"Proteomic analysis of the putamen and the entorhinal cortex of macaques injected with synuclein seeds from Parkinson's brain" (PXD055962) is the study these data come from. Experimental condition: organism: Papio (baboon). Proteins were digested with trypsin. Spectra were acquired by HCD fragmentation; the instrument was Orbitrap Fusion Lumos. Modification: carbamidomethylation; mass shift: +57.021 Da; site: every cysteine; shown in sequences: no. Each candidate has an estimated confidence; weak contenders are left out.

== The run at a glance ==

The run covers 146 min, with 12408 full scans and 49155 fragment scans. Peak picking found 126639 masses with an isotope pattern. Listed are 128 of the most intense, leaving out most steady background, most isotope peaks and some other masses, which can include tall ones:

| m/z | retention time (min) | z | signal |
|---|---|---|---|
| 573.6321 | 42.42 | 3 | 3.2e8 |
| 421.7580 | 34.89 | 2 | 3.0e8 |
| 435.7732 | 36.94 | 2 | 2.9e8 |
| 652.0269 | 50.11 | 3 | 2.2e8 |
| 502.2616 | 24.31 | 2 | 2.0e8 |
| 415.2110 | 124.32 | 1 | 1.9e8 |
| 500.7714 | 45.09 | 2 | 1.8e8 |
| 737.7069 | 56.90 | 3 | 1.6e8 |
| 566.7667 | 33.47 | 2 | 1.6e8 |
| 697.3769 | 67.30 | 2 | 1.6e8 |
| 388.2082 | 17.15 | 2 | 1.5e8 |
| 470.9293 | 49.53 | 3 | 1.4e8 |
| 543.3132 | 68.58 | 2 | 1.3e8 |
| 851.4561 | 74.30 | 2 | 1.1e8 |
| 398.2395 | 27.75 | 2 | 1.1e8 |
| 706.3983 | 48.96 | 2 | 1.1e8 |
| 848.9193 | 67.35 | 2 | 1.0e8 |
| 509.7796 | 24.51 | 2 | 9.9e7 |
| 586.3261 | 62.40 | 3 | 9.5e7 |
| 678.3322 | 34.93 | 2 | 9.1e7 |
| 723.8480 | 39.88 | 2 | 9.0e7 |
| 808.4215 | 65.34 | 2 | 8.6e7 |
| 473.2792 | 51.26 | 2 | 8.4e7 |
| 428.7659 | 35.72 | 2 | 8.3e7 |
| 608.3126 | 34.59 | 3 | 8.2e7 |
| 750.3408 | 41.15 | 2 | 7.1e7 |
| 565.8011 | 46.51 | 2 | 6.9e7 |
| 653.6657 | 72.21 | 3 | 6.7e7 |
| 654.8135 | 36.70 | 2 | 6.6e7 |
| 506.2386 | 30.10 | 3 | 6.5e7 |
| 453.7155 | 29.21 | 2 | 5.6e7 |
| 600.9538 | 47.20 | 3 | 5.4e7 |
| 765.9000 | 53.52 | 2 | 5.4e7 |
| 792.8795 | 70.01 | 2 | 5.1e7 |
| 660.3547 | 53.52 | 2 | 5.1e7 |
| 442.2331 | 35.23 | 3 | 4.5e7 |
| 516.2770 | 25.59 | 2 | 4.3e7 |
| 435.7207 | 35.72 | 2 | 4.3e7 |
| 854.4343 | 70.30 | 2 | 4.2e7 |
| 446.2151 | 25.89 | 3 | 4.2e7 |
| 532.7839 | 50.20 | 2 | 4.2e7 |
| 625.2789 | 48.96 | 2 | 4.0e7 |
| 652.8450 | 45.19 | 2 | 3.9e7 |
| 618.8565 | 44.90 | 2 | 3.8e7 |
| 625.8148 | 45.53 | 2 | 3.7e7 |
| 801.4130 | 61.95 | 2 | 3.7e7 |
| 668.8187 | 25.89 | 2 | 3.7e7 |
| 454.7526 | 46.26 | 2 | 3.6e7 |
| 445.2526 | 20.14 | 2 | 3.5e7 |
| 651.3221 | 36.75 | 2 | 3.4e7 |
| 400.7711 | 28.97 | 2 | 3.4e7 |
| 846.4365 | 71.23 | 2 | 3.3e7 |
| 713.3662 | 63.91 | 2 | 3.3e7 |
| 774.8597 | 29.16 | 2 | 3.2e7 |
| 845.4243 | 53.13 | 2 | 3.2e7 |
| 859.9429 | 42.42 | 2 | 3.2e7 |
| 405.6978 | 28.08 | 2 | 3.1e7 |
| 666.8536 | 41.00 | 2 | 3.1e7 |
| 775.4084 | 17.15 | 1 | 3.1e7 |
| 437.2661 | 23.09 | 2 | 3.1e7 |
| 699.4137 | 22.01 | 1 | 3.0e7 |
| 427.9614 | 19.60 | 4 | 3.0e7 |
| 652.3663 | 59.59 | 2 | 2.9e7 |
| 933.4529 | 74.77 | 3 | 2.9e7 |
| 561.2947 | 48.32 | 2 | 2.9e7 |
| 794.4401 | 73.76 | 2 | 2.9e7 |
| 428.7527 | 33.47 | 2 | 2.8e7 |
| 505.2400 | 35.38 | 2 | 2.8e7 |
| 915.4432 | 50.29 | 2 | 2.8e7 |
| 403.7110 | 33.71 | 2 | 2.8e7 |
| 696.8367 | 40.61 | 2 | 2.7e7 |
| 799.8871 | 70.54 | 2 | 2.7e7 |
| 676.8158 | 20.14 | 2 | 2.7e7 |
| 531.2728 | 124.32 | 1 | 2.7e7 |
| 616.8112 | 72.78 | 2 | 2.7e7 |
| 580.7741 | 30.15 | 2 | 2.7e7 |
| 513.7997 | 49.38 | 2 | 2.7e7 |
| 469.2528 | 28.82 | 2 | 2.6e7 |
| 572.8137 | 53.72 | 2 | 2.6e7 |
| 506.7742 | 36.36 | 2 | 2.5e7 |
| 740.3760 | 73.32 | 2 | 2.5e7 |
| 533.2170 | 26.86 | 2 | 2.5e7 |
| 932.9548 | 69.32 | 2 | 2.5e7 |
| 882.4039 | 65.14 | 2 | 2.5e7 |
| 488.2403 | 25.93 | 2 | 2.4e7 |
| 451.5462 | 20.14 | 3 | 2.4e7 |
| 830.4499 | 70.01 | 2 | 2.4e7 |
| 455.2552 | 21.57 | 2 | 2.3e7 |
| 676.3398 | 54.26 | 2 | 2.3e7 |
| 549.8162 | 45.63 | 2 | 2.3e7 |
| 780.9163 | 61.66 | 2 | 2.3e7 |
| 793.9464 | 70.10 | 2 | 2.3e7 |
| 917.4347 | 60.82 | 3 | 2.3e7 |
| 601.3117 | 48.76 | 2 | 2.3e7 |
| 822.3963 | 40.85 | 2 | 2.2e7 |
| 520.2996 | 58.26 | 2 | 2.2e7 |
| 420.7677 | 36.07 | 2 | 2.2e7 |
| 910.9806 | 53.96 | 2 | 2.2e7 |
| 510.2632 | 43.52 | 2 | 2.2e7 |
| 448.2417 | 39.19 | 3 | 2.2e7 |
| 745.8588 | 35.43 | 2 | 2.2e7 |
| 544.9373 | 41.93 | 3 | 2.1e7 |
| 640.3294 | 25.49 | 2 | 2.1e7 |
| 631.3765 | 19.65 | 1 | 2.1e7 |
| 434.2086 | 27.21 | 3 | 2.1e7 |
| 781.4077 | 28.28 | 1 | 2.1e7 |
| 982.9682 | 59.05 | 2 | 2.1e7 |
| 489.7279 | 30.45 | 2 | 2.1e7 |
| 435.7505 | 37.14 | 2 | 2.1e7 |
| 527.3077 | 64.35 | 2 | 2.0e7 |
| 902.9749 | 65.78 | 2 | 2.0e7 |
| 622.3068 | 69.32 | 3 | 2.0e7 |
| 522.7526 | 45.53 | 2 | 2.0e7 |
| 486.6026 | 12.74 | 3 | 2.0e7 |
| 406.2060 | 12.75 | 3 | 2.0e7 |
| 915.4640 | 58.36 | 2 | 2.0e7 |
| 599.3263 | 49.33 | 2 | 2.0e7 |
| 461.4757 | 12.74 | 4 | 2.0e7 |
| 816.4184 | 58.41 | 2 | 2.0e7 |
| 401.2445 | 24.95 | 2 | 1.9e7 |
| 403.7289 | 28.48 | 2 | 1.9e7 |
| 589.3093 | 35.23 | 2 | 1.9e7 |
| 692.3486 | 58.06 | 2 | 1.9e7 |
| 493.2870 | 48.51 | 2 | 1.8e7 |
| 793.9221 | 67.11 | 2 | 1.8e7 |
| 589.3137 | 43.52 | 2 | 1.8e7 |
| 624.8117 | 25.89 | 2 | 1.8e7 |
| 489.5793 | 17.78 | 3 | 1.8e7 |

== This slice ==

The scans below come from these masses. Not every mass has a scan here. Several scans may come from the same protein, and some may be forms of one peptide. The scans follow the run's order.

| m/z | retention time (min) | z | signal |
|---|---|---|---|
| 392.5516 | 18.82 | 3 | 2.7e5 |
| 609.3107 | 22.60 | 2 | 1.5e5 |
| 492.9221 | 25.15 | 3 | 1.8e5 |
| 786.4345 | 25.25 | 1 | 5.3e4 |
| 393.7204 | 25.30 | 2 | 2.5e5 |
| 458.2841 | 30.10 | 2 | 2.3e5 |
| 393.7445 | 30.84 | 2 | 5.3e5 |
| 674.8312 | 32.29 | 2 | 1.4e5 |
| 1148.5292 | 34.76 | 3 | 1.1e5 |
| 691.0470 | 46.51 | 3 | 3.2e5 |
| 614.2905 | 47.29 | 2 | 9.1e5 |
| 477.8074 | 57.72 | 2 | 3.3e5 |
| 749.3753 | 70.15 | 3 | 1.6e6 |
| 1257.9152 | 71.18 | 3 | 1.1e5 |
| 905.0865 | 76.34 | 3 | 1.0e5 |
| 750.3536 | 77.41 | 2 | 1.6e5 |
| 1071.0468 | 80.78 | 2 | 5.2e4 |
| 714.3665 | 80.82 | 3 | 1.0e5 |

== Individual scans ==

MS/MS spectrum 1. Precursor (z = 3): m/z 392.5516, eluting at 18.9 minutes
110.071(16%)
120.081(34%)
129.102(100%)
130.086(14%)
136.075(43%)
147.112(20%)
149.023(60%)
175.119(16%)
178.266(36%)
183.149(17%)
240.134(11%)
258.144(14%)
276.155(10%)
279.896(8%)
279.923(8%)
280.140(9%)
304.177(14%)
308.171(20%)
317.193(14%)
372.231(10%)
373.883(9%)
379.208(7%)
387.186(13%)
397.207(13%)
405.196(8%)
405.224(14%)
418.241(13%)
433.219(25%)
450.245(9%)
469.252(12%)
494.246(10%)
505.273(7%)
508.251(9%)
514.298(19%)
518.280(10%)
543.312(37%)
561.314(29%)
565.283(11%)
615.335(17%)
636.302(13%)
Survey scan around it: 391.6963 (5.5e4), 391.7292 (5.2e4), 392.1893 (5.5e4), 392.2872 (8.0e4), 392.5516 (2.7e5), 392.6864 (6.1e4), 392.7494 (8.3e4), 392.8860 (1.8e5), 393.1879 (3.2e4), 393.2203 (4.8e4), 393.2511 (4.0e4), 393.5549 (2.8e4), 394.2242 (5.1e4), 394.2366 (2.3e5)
Annotation: 120.081 imm(F), 129.102 y1-H2O, 130.086 y1-NH3, 147.112 y1, 258.144 y2-H2O, 276.155 y2, 304.177 b2, 308.171 y5²⁺, 387.186 y3-H2O, 405.196 y3, 405.224 a3, 433.219 b3, 518.280 y4, 561.314 b4, 615.335 y5
Sequence: RFEKPIEEK (99%)
Protein: SERPINE1 mRNA binding protein 1 (SERBP1, A0A8I5MVB9, Papio anubis)

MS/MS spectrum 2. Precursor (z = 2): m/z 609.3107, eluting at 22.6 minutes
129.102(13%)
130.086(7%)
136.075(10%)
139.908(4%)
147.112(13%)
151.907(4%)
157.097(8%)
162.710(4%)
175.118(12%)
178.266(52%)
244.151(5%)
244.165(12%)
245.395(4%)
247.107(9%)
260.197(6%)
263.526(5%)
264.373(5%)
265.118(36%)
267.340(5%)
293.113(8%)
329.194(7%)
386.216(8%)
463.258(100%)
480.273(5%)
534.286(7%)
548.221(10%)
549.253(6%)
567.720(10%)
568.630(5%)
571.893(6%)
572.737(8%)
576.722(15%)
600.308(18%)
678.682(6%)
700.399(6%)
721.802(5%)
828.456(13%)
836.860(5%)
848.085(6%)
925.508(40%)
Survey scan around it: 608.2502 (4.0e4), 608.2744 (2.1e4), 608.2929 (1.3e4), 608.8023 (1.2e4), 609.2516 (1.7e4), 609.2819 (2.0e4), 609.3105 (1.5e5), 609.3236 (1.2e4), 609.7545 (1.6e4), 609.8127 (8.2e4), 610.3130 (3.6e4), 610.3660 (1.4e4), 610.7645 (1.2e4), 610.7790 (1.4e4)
Annotation: 129.102 y1-H2O, 130.086 y1-NH3, 136.075 imm(Y), 147.112 y1, 260.197 y2, 265.118 a2, 293.113 b2, 463.258 y9²⁺, 600.308 precursor-H2O²⁺, 700.399 y6, 828.456 y8, 925.508 y9
Sequence: EYPGAHTTTIK (99%)
Protein: Glutamate receptor (GRIA2, A0A2I3LN27, Papio anubis)

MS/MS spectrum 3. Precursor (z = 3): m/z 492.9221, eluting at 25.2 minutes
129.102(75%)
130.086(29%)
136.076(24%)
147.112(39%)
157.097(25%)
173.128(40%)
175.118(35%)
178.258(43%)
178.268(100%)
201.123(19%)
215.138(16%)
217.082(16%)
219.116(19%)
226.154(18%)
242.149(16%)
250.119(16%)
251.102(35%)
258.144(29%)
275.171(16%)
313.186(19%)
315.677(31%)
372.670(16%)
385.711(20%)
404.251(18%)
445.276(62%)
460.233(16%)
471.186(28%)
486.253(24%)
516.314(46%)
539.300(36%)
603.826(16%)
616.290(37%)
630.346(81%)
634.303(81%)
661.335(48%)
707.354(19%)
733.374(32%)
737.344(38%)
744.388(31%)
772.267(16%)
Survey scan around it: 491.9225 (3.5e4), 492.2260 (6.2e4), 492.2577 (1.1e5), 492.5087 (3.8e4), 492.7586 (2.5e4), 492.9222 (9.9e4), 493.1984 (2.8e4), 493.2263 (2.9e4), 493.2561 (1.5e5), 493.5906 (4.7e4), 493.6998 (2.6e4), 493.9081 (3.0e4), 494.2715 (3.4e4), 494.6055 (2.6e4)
Annotation: 129.102 y1-H2O, 130.086 y1-NH3, 147.112 y1, 258.144 y5-H2O²⁺, 315.677 y6²⁺, 404.251 y4, 616.290 b6-H2O, 630.346 y6, 634.303 b6, 733.374 b7, 744.388 y7
Sequence: KTSSETVNPESLGK (90%)
Protein: G protein regulated inducer of neurite outgrowth 1 (GPRIN1, A0A096NAL5, Papio anubis)

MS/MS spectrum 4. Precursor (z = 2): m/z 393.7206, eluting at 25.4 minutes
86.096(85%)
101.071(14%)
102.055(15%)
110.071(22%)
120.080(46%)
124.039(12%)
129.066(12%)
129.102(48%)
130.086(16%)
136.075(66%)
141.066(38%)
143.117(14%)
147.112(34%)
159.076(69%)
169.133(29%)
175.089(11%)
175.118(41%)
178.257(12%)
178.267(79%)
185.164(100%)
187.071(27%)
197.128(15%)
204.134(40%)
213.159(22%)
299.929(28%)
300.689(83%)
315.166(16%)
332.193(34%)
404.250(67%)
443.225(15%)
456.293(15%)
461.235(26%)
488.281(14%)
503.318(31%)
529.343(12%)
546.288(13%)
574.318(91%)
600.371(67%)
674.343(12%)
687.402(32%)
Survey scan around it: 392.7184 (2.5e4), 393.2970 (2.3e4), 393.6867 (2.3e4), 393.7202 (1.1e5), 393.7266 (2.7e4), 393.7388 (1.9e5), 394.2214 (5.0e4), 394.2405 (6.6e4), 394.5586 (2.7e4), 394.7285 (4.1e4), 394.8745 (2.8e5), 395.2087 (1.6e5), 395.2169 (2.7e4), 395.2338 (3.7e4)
Annotation: 86.096 imm(L/I), 102.055 imm(E), 129.102 y1-H2O, 130.086 y1-NH3, 147.112 y1, 159.076 a2, 187.071 b2, 204.134 y2, 300.689 y6²⁺, 404.250 y4, 503.318 y5, 600.371 y6
Sequence: GEPVSLGK (99%)
Protein: G protein regulated inducer of neurite outgrowth 1 (GPRIN1, A0A096NAL5, Papio anubis)

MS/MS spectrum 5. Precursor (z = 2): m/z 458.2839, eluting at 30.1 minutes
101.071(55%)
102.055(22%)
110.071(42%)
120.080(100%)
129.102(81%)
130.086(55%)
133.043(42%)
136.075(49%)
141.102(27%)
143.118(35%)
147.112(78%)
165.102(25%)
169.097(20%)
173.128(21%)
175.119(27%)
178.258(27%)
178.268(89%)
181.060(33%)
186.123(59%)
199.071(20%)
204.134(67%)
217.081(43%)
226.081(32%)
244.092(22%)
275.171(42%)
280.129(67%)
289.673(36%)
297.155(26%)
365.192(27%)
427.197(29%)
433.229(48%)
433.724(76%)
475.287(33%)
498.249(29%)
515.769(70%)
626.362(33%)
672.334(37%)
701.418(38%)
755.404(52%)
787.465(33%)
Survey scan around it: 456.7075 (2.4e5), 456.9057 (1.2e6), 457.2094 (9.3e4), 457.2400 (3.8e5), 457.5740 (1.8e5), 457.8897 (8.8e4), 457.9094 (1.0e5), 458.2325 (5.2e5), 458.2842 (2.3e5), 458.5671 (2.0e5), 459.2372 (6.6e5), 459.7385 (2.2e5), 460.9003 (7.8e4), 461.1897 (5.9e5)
Annotation: 169.097 b2-NH3, 175.119 y1, 186.123 b2, 787.465 y7
Sequence: KGDILTIR (90%)
Protein: a variant or close relative of Fatty acid binding protein 3 (FABP3, A0A096N101, Papio anubis)

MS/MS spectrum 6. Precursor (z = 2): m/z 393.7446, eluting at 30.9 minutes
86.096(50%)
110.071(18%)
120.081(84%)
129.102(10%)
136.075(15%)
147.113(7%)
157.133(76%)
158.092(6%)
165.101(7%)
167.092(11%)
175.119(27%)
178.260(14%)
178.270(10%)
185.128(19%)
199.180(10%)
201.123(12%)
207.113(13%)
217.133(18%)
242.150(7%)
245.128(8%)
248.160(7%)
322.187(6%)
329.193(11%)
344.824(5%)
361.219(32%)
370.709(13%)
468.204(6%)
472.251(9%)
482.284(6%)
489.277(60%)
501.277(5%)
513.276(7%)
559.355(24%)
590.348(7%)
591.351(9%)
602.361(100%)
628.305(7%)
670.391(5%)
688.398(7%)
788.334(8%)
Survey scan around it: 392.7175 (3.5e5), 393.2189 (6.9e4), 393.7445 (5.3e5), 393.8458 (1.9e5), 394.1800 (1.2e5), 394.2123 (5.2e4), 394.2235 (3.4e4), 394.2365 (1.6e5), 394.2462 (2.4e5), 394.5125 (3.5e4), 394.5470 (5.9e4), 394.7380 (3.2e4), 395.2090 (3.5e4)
Annotation: 86.096 imm(L/I), 157.133 a2, 158.092 y1-NH3, 175.119 y1, 185.128 b2, 242.150 int. LQ, 361.219 y3, 472.251 y4-NH3, 489.277 y4, 602.361 y5
Sequence: ALLQSVR (95%)
Protein: G protein regulated inducer of neurite outgrowth 1 (GPRIN1, A0A096NAL5, Papio anubis)

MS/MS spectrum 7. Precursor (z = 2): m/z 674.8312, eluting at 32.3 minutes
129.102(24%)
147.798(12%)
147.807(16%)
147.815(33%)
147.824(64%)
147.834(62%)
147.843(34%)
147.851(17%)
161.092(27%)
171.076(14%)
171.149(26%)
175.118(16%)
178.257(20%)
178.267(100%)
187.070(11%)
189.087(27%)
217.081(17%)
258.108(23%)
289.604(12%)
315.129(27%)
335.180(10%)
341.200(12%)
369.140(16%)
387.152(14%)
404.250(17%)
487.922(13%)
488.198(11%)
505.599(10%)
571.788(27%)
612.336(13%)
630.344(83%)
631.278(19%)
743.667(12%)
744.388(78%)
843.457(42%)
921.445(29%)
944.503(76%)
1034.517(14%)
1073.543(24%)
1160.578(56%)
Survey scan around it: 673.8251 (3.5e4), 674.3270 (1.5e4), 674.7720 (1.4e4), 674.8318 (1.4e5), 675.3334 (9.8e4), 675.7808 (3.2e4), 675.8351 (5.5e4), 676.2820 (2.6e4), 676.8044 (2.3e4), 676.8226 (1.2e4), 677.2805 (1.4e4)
Against scan 3, the neutral mass is about 128.10 Da lighter. Shared peaks include scan 3's y4, y6 and y7.
Annotation: 129.102 y1-H2O, 161.092 a2, 171.076 b2-H2O, 189.087 b2, 217.081 int. SE, 258.108 b3-H2O, 387.152 b4-H2O, 404.250 y4, 488.198 b5-H2O, 571.788 y11-H2O²⁺, 612.336 y6-H2O, 630.344 y6, 744.388 y7, 843.457 y8, 944.503 y9, 1073.543 y10, 1160.578 y11
Sequence: TSSETVNPESLGK (99%)
Protein: G protein regulated inducer of neurite outgrowth 1 (GPRIN1, A0A096NAL5, Papio anubis)

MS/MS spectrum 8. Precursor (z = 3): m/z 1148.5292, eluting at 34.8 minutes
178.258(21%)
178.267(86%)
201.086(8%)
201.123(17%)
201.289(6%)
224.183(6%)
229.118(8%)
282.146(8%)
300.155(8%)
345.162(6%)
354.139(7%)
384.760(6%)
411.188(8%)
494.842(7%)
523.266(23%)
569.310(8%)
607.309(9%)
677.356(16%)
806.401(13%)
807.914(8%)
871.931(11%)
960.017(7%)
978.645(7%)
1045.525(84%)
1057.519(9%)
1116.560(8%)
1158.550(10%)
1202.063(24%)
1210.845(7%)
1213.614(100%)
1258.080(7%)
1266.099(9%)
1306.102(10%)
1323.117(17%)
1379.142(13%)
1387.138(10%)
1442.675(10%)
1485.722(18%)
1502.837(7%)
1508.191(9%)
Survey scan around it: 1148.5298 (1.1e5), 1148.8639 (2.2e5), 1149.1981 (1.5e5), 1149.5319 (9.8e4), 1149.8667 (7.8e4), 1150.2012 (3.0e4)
Annotation: 201.086 int. AE, 201.123 a2, 229.118 b2, 282.146 b3-H2O, 300.155 b3, 411.188 b4-H2O, 523.266 y10²⁺, 607.309 y12²⁺, 677.356 y6, 806.401 y7, 871.931 y17²⁺, 1045.525 y10, 1057.519 y20²⁺, 1116.560 y11, 1158.550 y22²⁺, 1202.063 y23²⁺, 1213.614 y12, 1266.099 y24²⁺, 1323.117 y25²⁺, 1387.138 y26²⁺, 1442.675 y27-NH3²⁺, 1485.722 y15, 1508.191 y28²⁺
Sequence: EVAENQQNQSSDLEEEKGSQPAPAAESQSSLR (99%)
Protein: Erythrocyte membrane protein band 4.1 like 2 (EPB41L2, A0A096P067, Papio anubis)

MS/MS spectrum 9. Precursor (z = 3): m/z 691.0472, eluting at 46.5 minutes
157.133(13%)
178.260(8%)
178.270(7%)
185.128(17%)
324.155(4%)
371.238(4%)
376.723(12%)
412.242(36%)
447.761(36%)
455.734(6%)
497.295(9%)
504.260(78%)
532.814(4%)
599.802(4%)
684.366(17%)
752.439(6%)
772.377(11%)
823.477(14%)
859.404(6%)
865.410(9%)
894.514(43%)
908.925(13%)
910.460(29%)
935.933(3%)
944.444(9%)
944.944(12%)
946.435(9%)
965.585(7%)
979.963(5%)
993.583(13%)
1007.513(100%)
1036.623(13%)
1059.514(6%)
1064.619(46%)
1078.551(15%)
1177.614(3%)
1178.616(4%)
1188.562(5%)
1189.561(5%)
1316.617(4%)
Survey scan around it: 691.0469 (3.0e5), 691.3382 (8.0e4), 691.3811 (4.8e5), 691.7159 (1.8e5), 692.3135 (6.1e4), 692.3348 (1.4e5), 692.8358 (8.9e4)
Annotation: 324.155 int. PPE, 371.238 y3, 376.723 b8²⁺, 412.242 b9²⁺, 447.761 b10²⁺, 455.734 y8²⁺, 497.295 b11²⁺, 504.260 y9²⁺, 532.814 b12²⁺, 684.366 y6, 752.439 b8, 823.477 b9, 894.514 b10, 910.460 y8, 965.585 a11, 993.583 b11, 1007.513 y9, 1036.623 a12, 1064.619 b12, 1078.551 y10, 1177.614 y11, 1178.616 y11 iso1
Sequence: VRPGSALAAAVAPPEPSEPVR (90%)
Protein: G protein regulated inducer of neurite outgrowth 1 (GPRIN1, A0A096NAL5, Papio anubis)
Probably co-isolated: LAASGEGGLQELSGHFENQK/3 at m/z 691.34, with 185.128 b2, 859.404 y7, 946.435 y8, 1059.514 y9, 1188.562 y10, 1316.617 y11

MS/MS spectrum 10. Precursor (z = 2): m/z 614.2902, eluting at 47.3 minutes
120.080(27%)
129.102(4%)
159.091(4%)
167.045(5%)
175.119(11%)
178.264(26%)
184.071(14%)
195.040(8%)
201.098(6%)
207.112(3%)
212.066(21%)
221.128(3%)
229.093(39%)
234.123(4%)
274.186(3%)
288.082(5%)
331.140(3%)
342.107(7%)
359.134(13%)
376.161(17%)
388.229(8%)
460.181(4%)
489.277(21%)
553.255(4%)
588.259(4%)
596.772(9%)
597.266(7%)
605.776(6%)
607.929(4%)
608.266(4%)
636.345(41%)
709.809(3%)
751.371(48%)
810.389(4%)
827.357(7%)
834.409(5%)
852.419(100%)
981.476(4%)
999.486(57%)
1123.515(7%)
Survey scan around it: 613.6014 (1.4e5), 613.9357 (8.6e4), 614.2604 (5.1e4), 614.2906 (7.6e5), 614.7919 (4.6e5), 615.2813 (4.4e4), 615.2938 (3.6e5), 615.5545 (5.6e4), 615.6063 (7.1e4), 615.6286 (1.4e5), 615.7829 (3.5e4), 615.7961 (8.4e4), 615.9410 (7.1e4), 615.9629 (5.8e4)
Annotation: 120.080 imm(F), 175.119 y1, 201.098 a2, 212.066 b2-NH3, 229.093 b2, 274.186 y2, 359.134 b3-NH3, 376.161 b3, 388.229 y3, 460.181 b4-NH3, 489.277 y4, 605.776 precursor-NH3²⁺, 636.345 y5, 751.371 y6, 834.409 y7-H2O, 852.419 y7, 981.476 y8-H2O, 999.486 y8
Sequence: NNFTDFTNVR (99%)
Protein: Adenosine 5'-monophosphoramidase HINT3 (HINT3, A0A096NY25, Papio anubis)

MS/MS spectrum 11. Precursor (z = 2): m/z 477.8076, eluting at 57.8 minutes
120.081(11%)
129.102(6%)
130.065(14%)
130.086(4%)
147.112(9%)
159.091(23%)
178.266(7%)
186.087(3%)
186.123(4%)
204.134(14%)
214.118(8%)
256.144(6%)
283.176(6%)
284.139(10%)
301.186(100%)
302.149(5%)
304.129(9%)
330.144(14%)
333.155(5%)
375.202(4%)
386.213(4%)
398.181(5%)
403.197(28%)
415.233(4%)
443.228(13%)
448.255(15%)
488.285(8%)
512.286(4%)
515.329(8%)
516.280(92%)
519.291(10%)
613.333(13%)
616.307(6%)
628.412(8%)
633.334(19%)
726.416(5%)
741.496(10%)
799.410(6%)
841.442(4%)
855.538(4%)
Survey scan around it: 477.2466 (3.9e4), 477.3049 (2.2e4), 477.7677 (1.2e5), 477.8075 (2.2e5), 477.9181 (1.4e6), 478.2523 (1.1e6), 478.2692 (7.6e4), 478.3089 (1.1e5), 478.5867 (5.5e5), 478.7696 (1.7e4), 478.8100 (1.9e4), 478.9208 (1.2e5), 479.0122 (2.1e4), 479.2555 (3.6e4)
Annotation: 186.123 a2, 214.118 b2, 515.329 y4, 628.412 y5, 741.496 y6, 855.538 y7
Sequence: VNLLQIVR (90%)
Protein: NADH dehydrogenase [ubiquinone] 1 beta subcomplex subunit 1 (NDUFB1, A0A096NJE1, Papio anubis)

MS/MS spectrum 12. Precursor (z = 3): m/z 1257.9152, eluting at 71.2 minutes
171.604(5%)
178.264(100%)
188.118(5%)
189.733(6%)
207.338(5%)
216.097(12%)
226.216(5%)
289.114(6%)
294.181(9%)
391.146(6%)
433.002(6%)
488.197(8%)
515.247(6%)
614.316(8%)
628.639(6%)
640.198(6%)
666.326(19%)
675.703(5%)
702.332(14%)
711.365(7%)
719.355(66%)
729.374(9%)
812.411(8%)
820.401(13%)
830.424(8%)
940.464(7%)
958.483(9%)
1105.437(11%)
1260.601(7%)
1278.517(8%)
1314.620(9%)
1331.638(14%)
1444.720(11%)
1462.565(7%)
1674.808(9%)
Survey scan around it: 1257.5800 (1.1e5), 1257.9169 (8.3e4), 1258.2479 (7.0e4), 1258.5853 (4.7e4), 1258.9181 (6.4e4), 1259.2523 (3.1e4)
Annotation: 216.097 int. QS, 289.114 y3-H2O, 391.146 y4-NH3, 488.197 int. PTSSD, 515.247 b6, 614.316 int. PTLTNS, 702.332 y7-NH3, 711.365 b8-H2O, 719.355 y7, 729.374 b8, 812.411 b9-H2O, 820.401 y8, 830.424 b9, 940.464 b10-H2O, 958.483 b10, 1260.601 b13, 1314.620 b14-NH3, 1331.638 b14, 1444.720 b15, 1674.808 b17
Sequence: SPAGTTTLTQSSQALTETPTSSDWQSTDATPTLTNSS with an M+1 precursor (90%)
Protein: [tau protein] kinase (GSK3A, A0A096N746, Papio anubis)

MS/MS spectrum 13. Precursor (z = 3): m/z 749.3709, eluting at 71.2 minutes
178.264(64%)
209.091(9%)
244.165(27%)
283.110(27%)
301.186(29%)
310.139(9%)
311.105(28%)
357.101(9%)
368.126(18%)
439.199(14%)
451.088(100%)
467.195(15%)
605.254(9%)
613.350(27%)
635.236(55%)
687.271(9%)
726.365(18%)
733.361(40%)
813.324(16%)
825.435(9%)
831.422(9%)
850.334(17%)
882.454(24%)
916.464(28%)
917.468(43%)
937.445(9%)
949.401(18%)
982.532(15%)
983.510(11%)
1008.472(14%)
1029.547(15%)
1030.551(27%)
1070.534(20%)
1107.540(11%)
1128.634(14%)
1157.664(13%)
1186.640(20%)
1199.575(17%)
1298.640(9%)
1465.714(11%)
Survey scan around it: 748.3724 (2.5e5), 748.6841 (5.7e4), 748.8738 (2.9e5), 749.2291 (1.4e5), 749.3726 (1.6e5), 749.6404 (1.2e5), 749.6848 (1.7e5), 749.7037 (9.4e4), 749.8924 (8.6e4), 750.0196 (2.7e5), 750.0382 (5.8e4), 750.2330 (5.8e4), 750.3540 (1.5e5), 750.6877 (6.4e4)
Annotation: 209.091 b2, 244.165 y2, 605.254 b6, 613.350 y11²⁺, 1128.634 y10
Sequence: (pyro)-QPPPDSSEEAPPATQNFIIPK (90%)
Protein: Serine/threonine-protein phosphatase 2A activator (PPP2R4, B0CM96, Papio anubis)
Probably co-isolated: WGDAGAEYVVESTGVFTTTEK/3 at m/z 749.69, with 687.271 b7, 726.365 y6, 825.435 y7, 850.334 b8, 882.454 y8, 949.401 b9, 1070.534 y10, 1199.575 y11, 1298.640 y12

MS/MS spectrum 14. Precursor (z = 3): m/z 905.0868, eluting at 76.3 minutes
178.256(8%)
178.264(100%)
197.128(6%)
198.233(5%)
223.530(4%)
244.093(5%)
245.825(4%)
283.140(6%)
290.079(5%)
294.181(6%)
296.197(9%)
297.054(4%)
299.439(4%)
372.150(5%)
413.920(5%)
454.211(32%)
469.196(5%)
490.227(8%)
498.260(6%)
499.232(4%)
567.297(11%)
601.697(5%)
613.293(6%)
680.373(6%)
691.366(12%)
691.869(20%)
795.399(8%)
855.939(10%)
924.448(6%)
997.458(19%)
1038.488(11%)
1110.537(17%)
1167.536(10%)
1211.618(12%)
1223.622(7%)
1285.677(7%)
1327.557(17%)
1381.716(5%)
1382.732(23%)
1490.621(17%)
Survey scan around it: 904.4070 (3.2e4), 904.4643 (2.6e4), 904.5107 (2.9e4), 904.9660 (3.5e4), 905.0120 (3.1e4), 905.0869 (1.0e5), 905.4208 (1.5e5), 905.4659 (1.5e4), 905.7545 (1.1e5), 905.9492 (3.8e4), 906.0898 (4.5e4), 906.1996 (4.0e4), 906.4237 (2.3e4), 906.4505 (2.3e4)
Annotation: 294.181 y2, 372.150 int. QQD, 454.211 y3, 498.260 b5, 567.297 y4, 613.293 b6, 680.373 y5, 795.399 y6, 924.448 y7, 997.458 b10, 1038.488 y8, 1110.537 b11, 1167.536 y9, 1223.622 b12, 1327.557 y10, 1490.621 y11
Sequence: IAGQQDPGTELLYCENEDLICFK (99%)
Protein: Adenosine 5'-monophosphoramidase HINT3 (HINT3, A0A096NY25, Papio anubis)

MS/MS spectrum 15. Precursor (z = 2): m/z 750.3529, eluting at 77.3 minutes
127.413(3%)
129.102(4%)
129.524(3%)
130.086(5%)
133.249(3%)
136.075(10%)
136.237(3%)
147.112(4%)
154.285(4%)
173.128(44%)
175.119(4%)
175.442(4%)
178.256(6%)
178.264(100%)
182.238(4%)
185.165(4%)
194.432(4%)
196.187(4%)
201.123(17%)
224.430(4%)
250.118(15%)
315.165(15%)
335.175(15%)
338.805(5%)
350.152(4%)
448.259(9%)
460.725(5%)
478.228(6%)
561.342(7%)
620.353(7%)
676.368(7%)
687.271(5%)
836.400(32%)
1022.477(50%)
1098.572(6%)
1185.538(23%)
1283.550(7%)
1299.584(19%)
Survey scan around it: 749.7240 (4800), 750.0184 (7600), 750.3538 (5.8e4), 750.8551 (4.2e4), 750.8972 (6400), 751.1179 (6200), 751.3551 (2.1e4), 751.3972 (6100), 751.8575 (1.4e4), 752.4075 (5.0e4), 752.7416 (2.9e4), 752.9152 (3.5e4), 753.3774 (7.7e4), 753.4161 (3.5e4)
Annotation: 129.102 y1-H2O, 130.086 y1-NH3, 136.075 imm(Y), 147.112 y1, 173.128 a2, 201.123 b2, 315.165 b3, 335.175 y3, 350.152 int. YW, 448.259 y4, 478.228 b4, 561.342 y5, 676.368 y6, 836.400 y7, 1022.477 y8, 1185.538 y9, 1299.584 y10
Sequence: SLNYWCDLLGMK (99%)
Protein: Glyoxalase domain-containing protein 4 (GLOD4, A0A2I3MNV4, Papio anubis)

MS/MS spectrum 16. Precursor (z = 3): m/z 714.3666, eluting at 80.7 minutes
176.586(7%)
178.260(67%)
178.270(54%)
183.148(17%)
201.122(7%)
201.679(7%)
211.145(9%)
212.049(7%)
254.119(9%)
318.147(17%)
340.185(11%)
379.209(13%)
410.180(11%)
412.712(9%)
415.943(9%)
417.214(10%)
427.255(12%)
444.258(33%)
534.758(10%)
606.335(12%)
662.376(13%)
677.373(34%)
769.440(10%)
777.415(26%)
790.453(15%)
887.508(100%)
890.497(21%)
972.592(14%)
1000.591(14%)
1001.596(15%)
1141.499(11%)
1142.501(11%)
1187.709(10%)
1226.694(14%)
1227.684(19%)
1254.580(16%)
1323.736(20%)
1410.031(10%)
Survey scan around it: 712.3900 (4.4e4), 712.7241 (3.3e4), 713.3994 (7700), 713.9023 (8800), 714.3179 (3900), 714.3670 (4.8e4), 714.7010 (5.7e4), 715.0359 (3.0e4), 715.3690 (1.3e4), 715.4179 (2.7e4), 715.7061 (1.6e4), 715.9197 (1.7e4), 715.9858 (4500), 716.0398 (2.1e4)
Annotation: 183.148 int. LP-CO, 211.145 int. LP, 318.147 b3, 340.185 int. PEL, 379.209 y3, 417.214 b4, 444.258 y8²⁺, 606.335 y5, 662.376 y12²⁺, 677.373 y6, 790.453 y7, 887.508 y8, 1000.591 y9, 1001.596 y9 iso1, 1141.499 b11, 1142.501 b11 iso1, 1226.694 y11, 1254.580 b12, 1323.736 y12
Sequence: M(ox)GLVSCGPPPELPLAQVFGR (99%)
Protein: Brevican core protein (BCAN, A0A096NDK6, Papio anubis)

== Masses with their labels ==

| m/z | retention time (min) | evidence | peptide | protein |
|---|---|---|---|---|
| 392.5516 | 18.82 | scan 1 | RFEKPIEEK | SERBP1 |
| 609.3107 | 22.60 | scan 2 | EYPGAHTTTIK | GRIA2 |
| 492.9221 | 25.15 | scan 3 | KTSSETVNPESLGK | GPRIN1 |
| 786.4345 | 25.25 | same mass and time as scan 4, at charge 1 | GEPVSLGK | GPRIN1 |
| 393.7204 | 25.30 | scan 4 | GEPVSLGK | GPRIN1 |
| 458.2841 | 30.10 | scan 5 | KGDILTIR | a variant or close relative of FABP3 |
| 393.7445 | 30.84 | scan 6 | ALLQSVR | GPRIN1 |
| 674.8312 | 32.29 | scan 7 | TSSETVNPESLGK | GPRIN1 |
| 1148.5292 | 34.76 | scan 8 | EVAENQQNQSSDLEEEKGSQPAPAAESQSSLR | EPB41L2 |
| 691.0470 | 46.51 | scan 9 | VRPGSALAAAVAPPEPSEPVR | GPRIN1 |
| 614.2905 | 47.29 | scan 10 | NNFTDFTNVR | HINT3 |
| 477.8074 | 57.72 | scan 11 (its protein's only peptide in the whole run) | VNLLQIVR | NDUFB1 (rests on one peptide) |
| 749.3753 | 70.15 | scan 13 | (pyro)-QPPPDSSEEAPPATQNFIIPK | PPP2R4 |
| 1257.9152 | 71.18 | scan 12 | SPAGTTTLTQSSQALTETPTSSDWQSTDATPTLTNSS with an M+1 precursor | GSK3A |
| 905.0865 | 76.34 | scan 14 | IAGQQDPGTELLYCENEDLICFK | HINT3 |
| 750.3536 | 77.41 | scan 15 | SLNYWCDLLGMK | GLOD4 |
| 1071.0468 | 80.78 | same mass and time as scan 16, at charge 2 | M(ox)GLVSCGPPPELPLAQVFGR | BCAN |
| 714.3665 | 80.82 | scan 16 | M(ox)GLVSCGPPPELPLAQVFGR | BCAN |

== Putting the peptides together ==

- Scans 3, 4, 6, 7 and 9: 5 peptides of G protein regulated inducer of neurite outgrowth 1 (GPRIN1, A0A096NAL5, Papio anubis). These scans cover residues 472-485, 687-694, 896-916 and 994-1000 of its 1013 residues.
- Scans 10 and 14: 2 peptides of Adenosine 5'-monophosphoramidase HINT3 (HINT3, A0A096NY25, Papio anubis). These scans cover residues 53-75 and 121-130 of its 182 residues.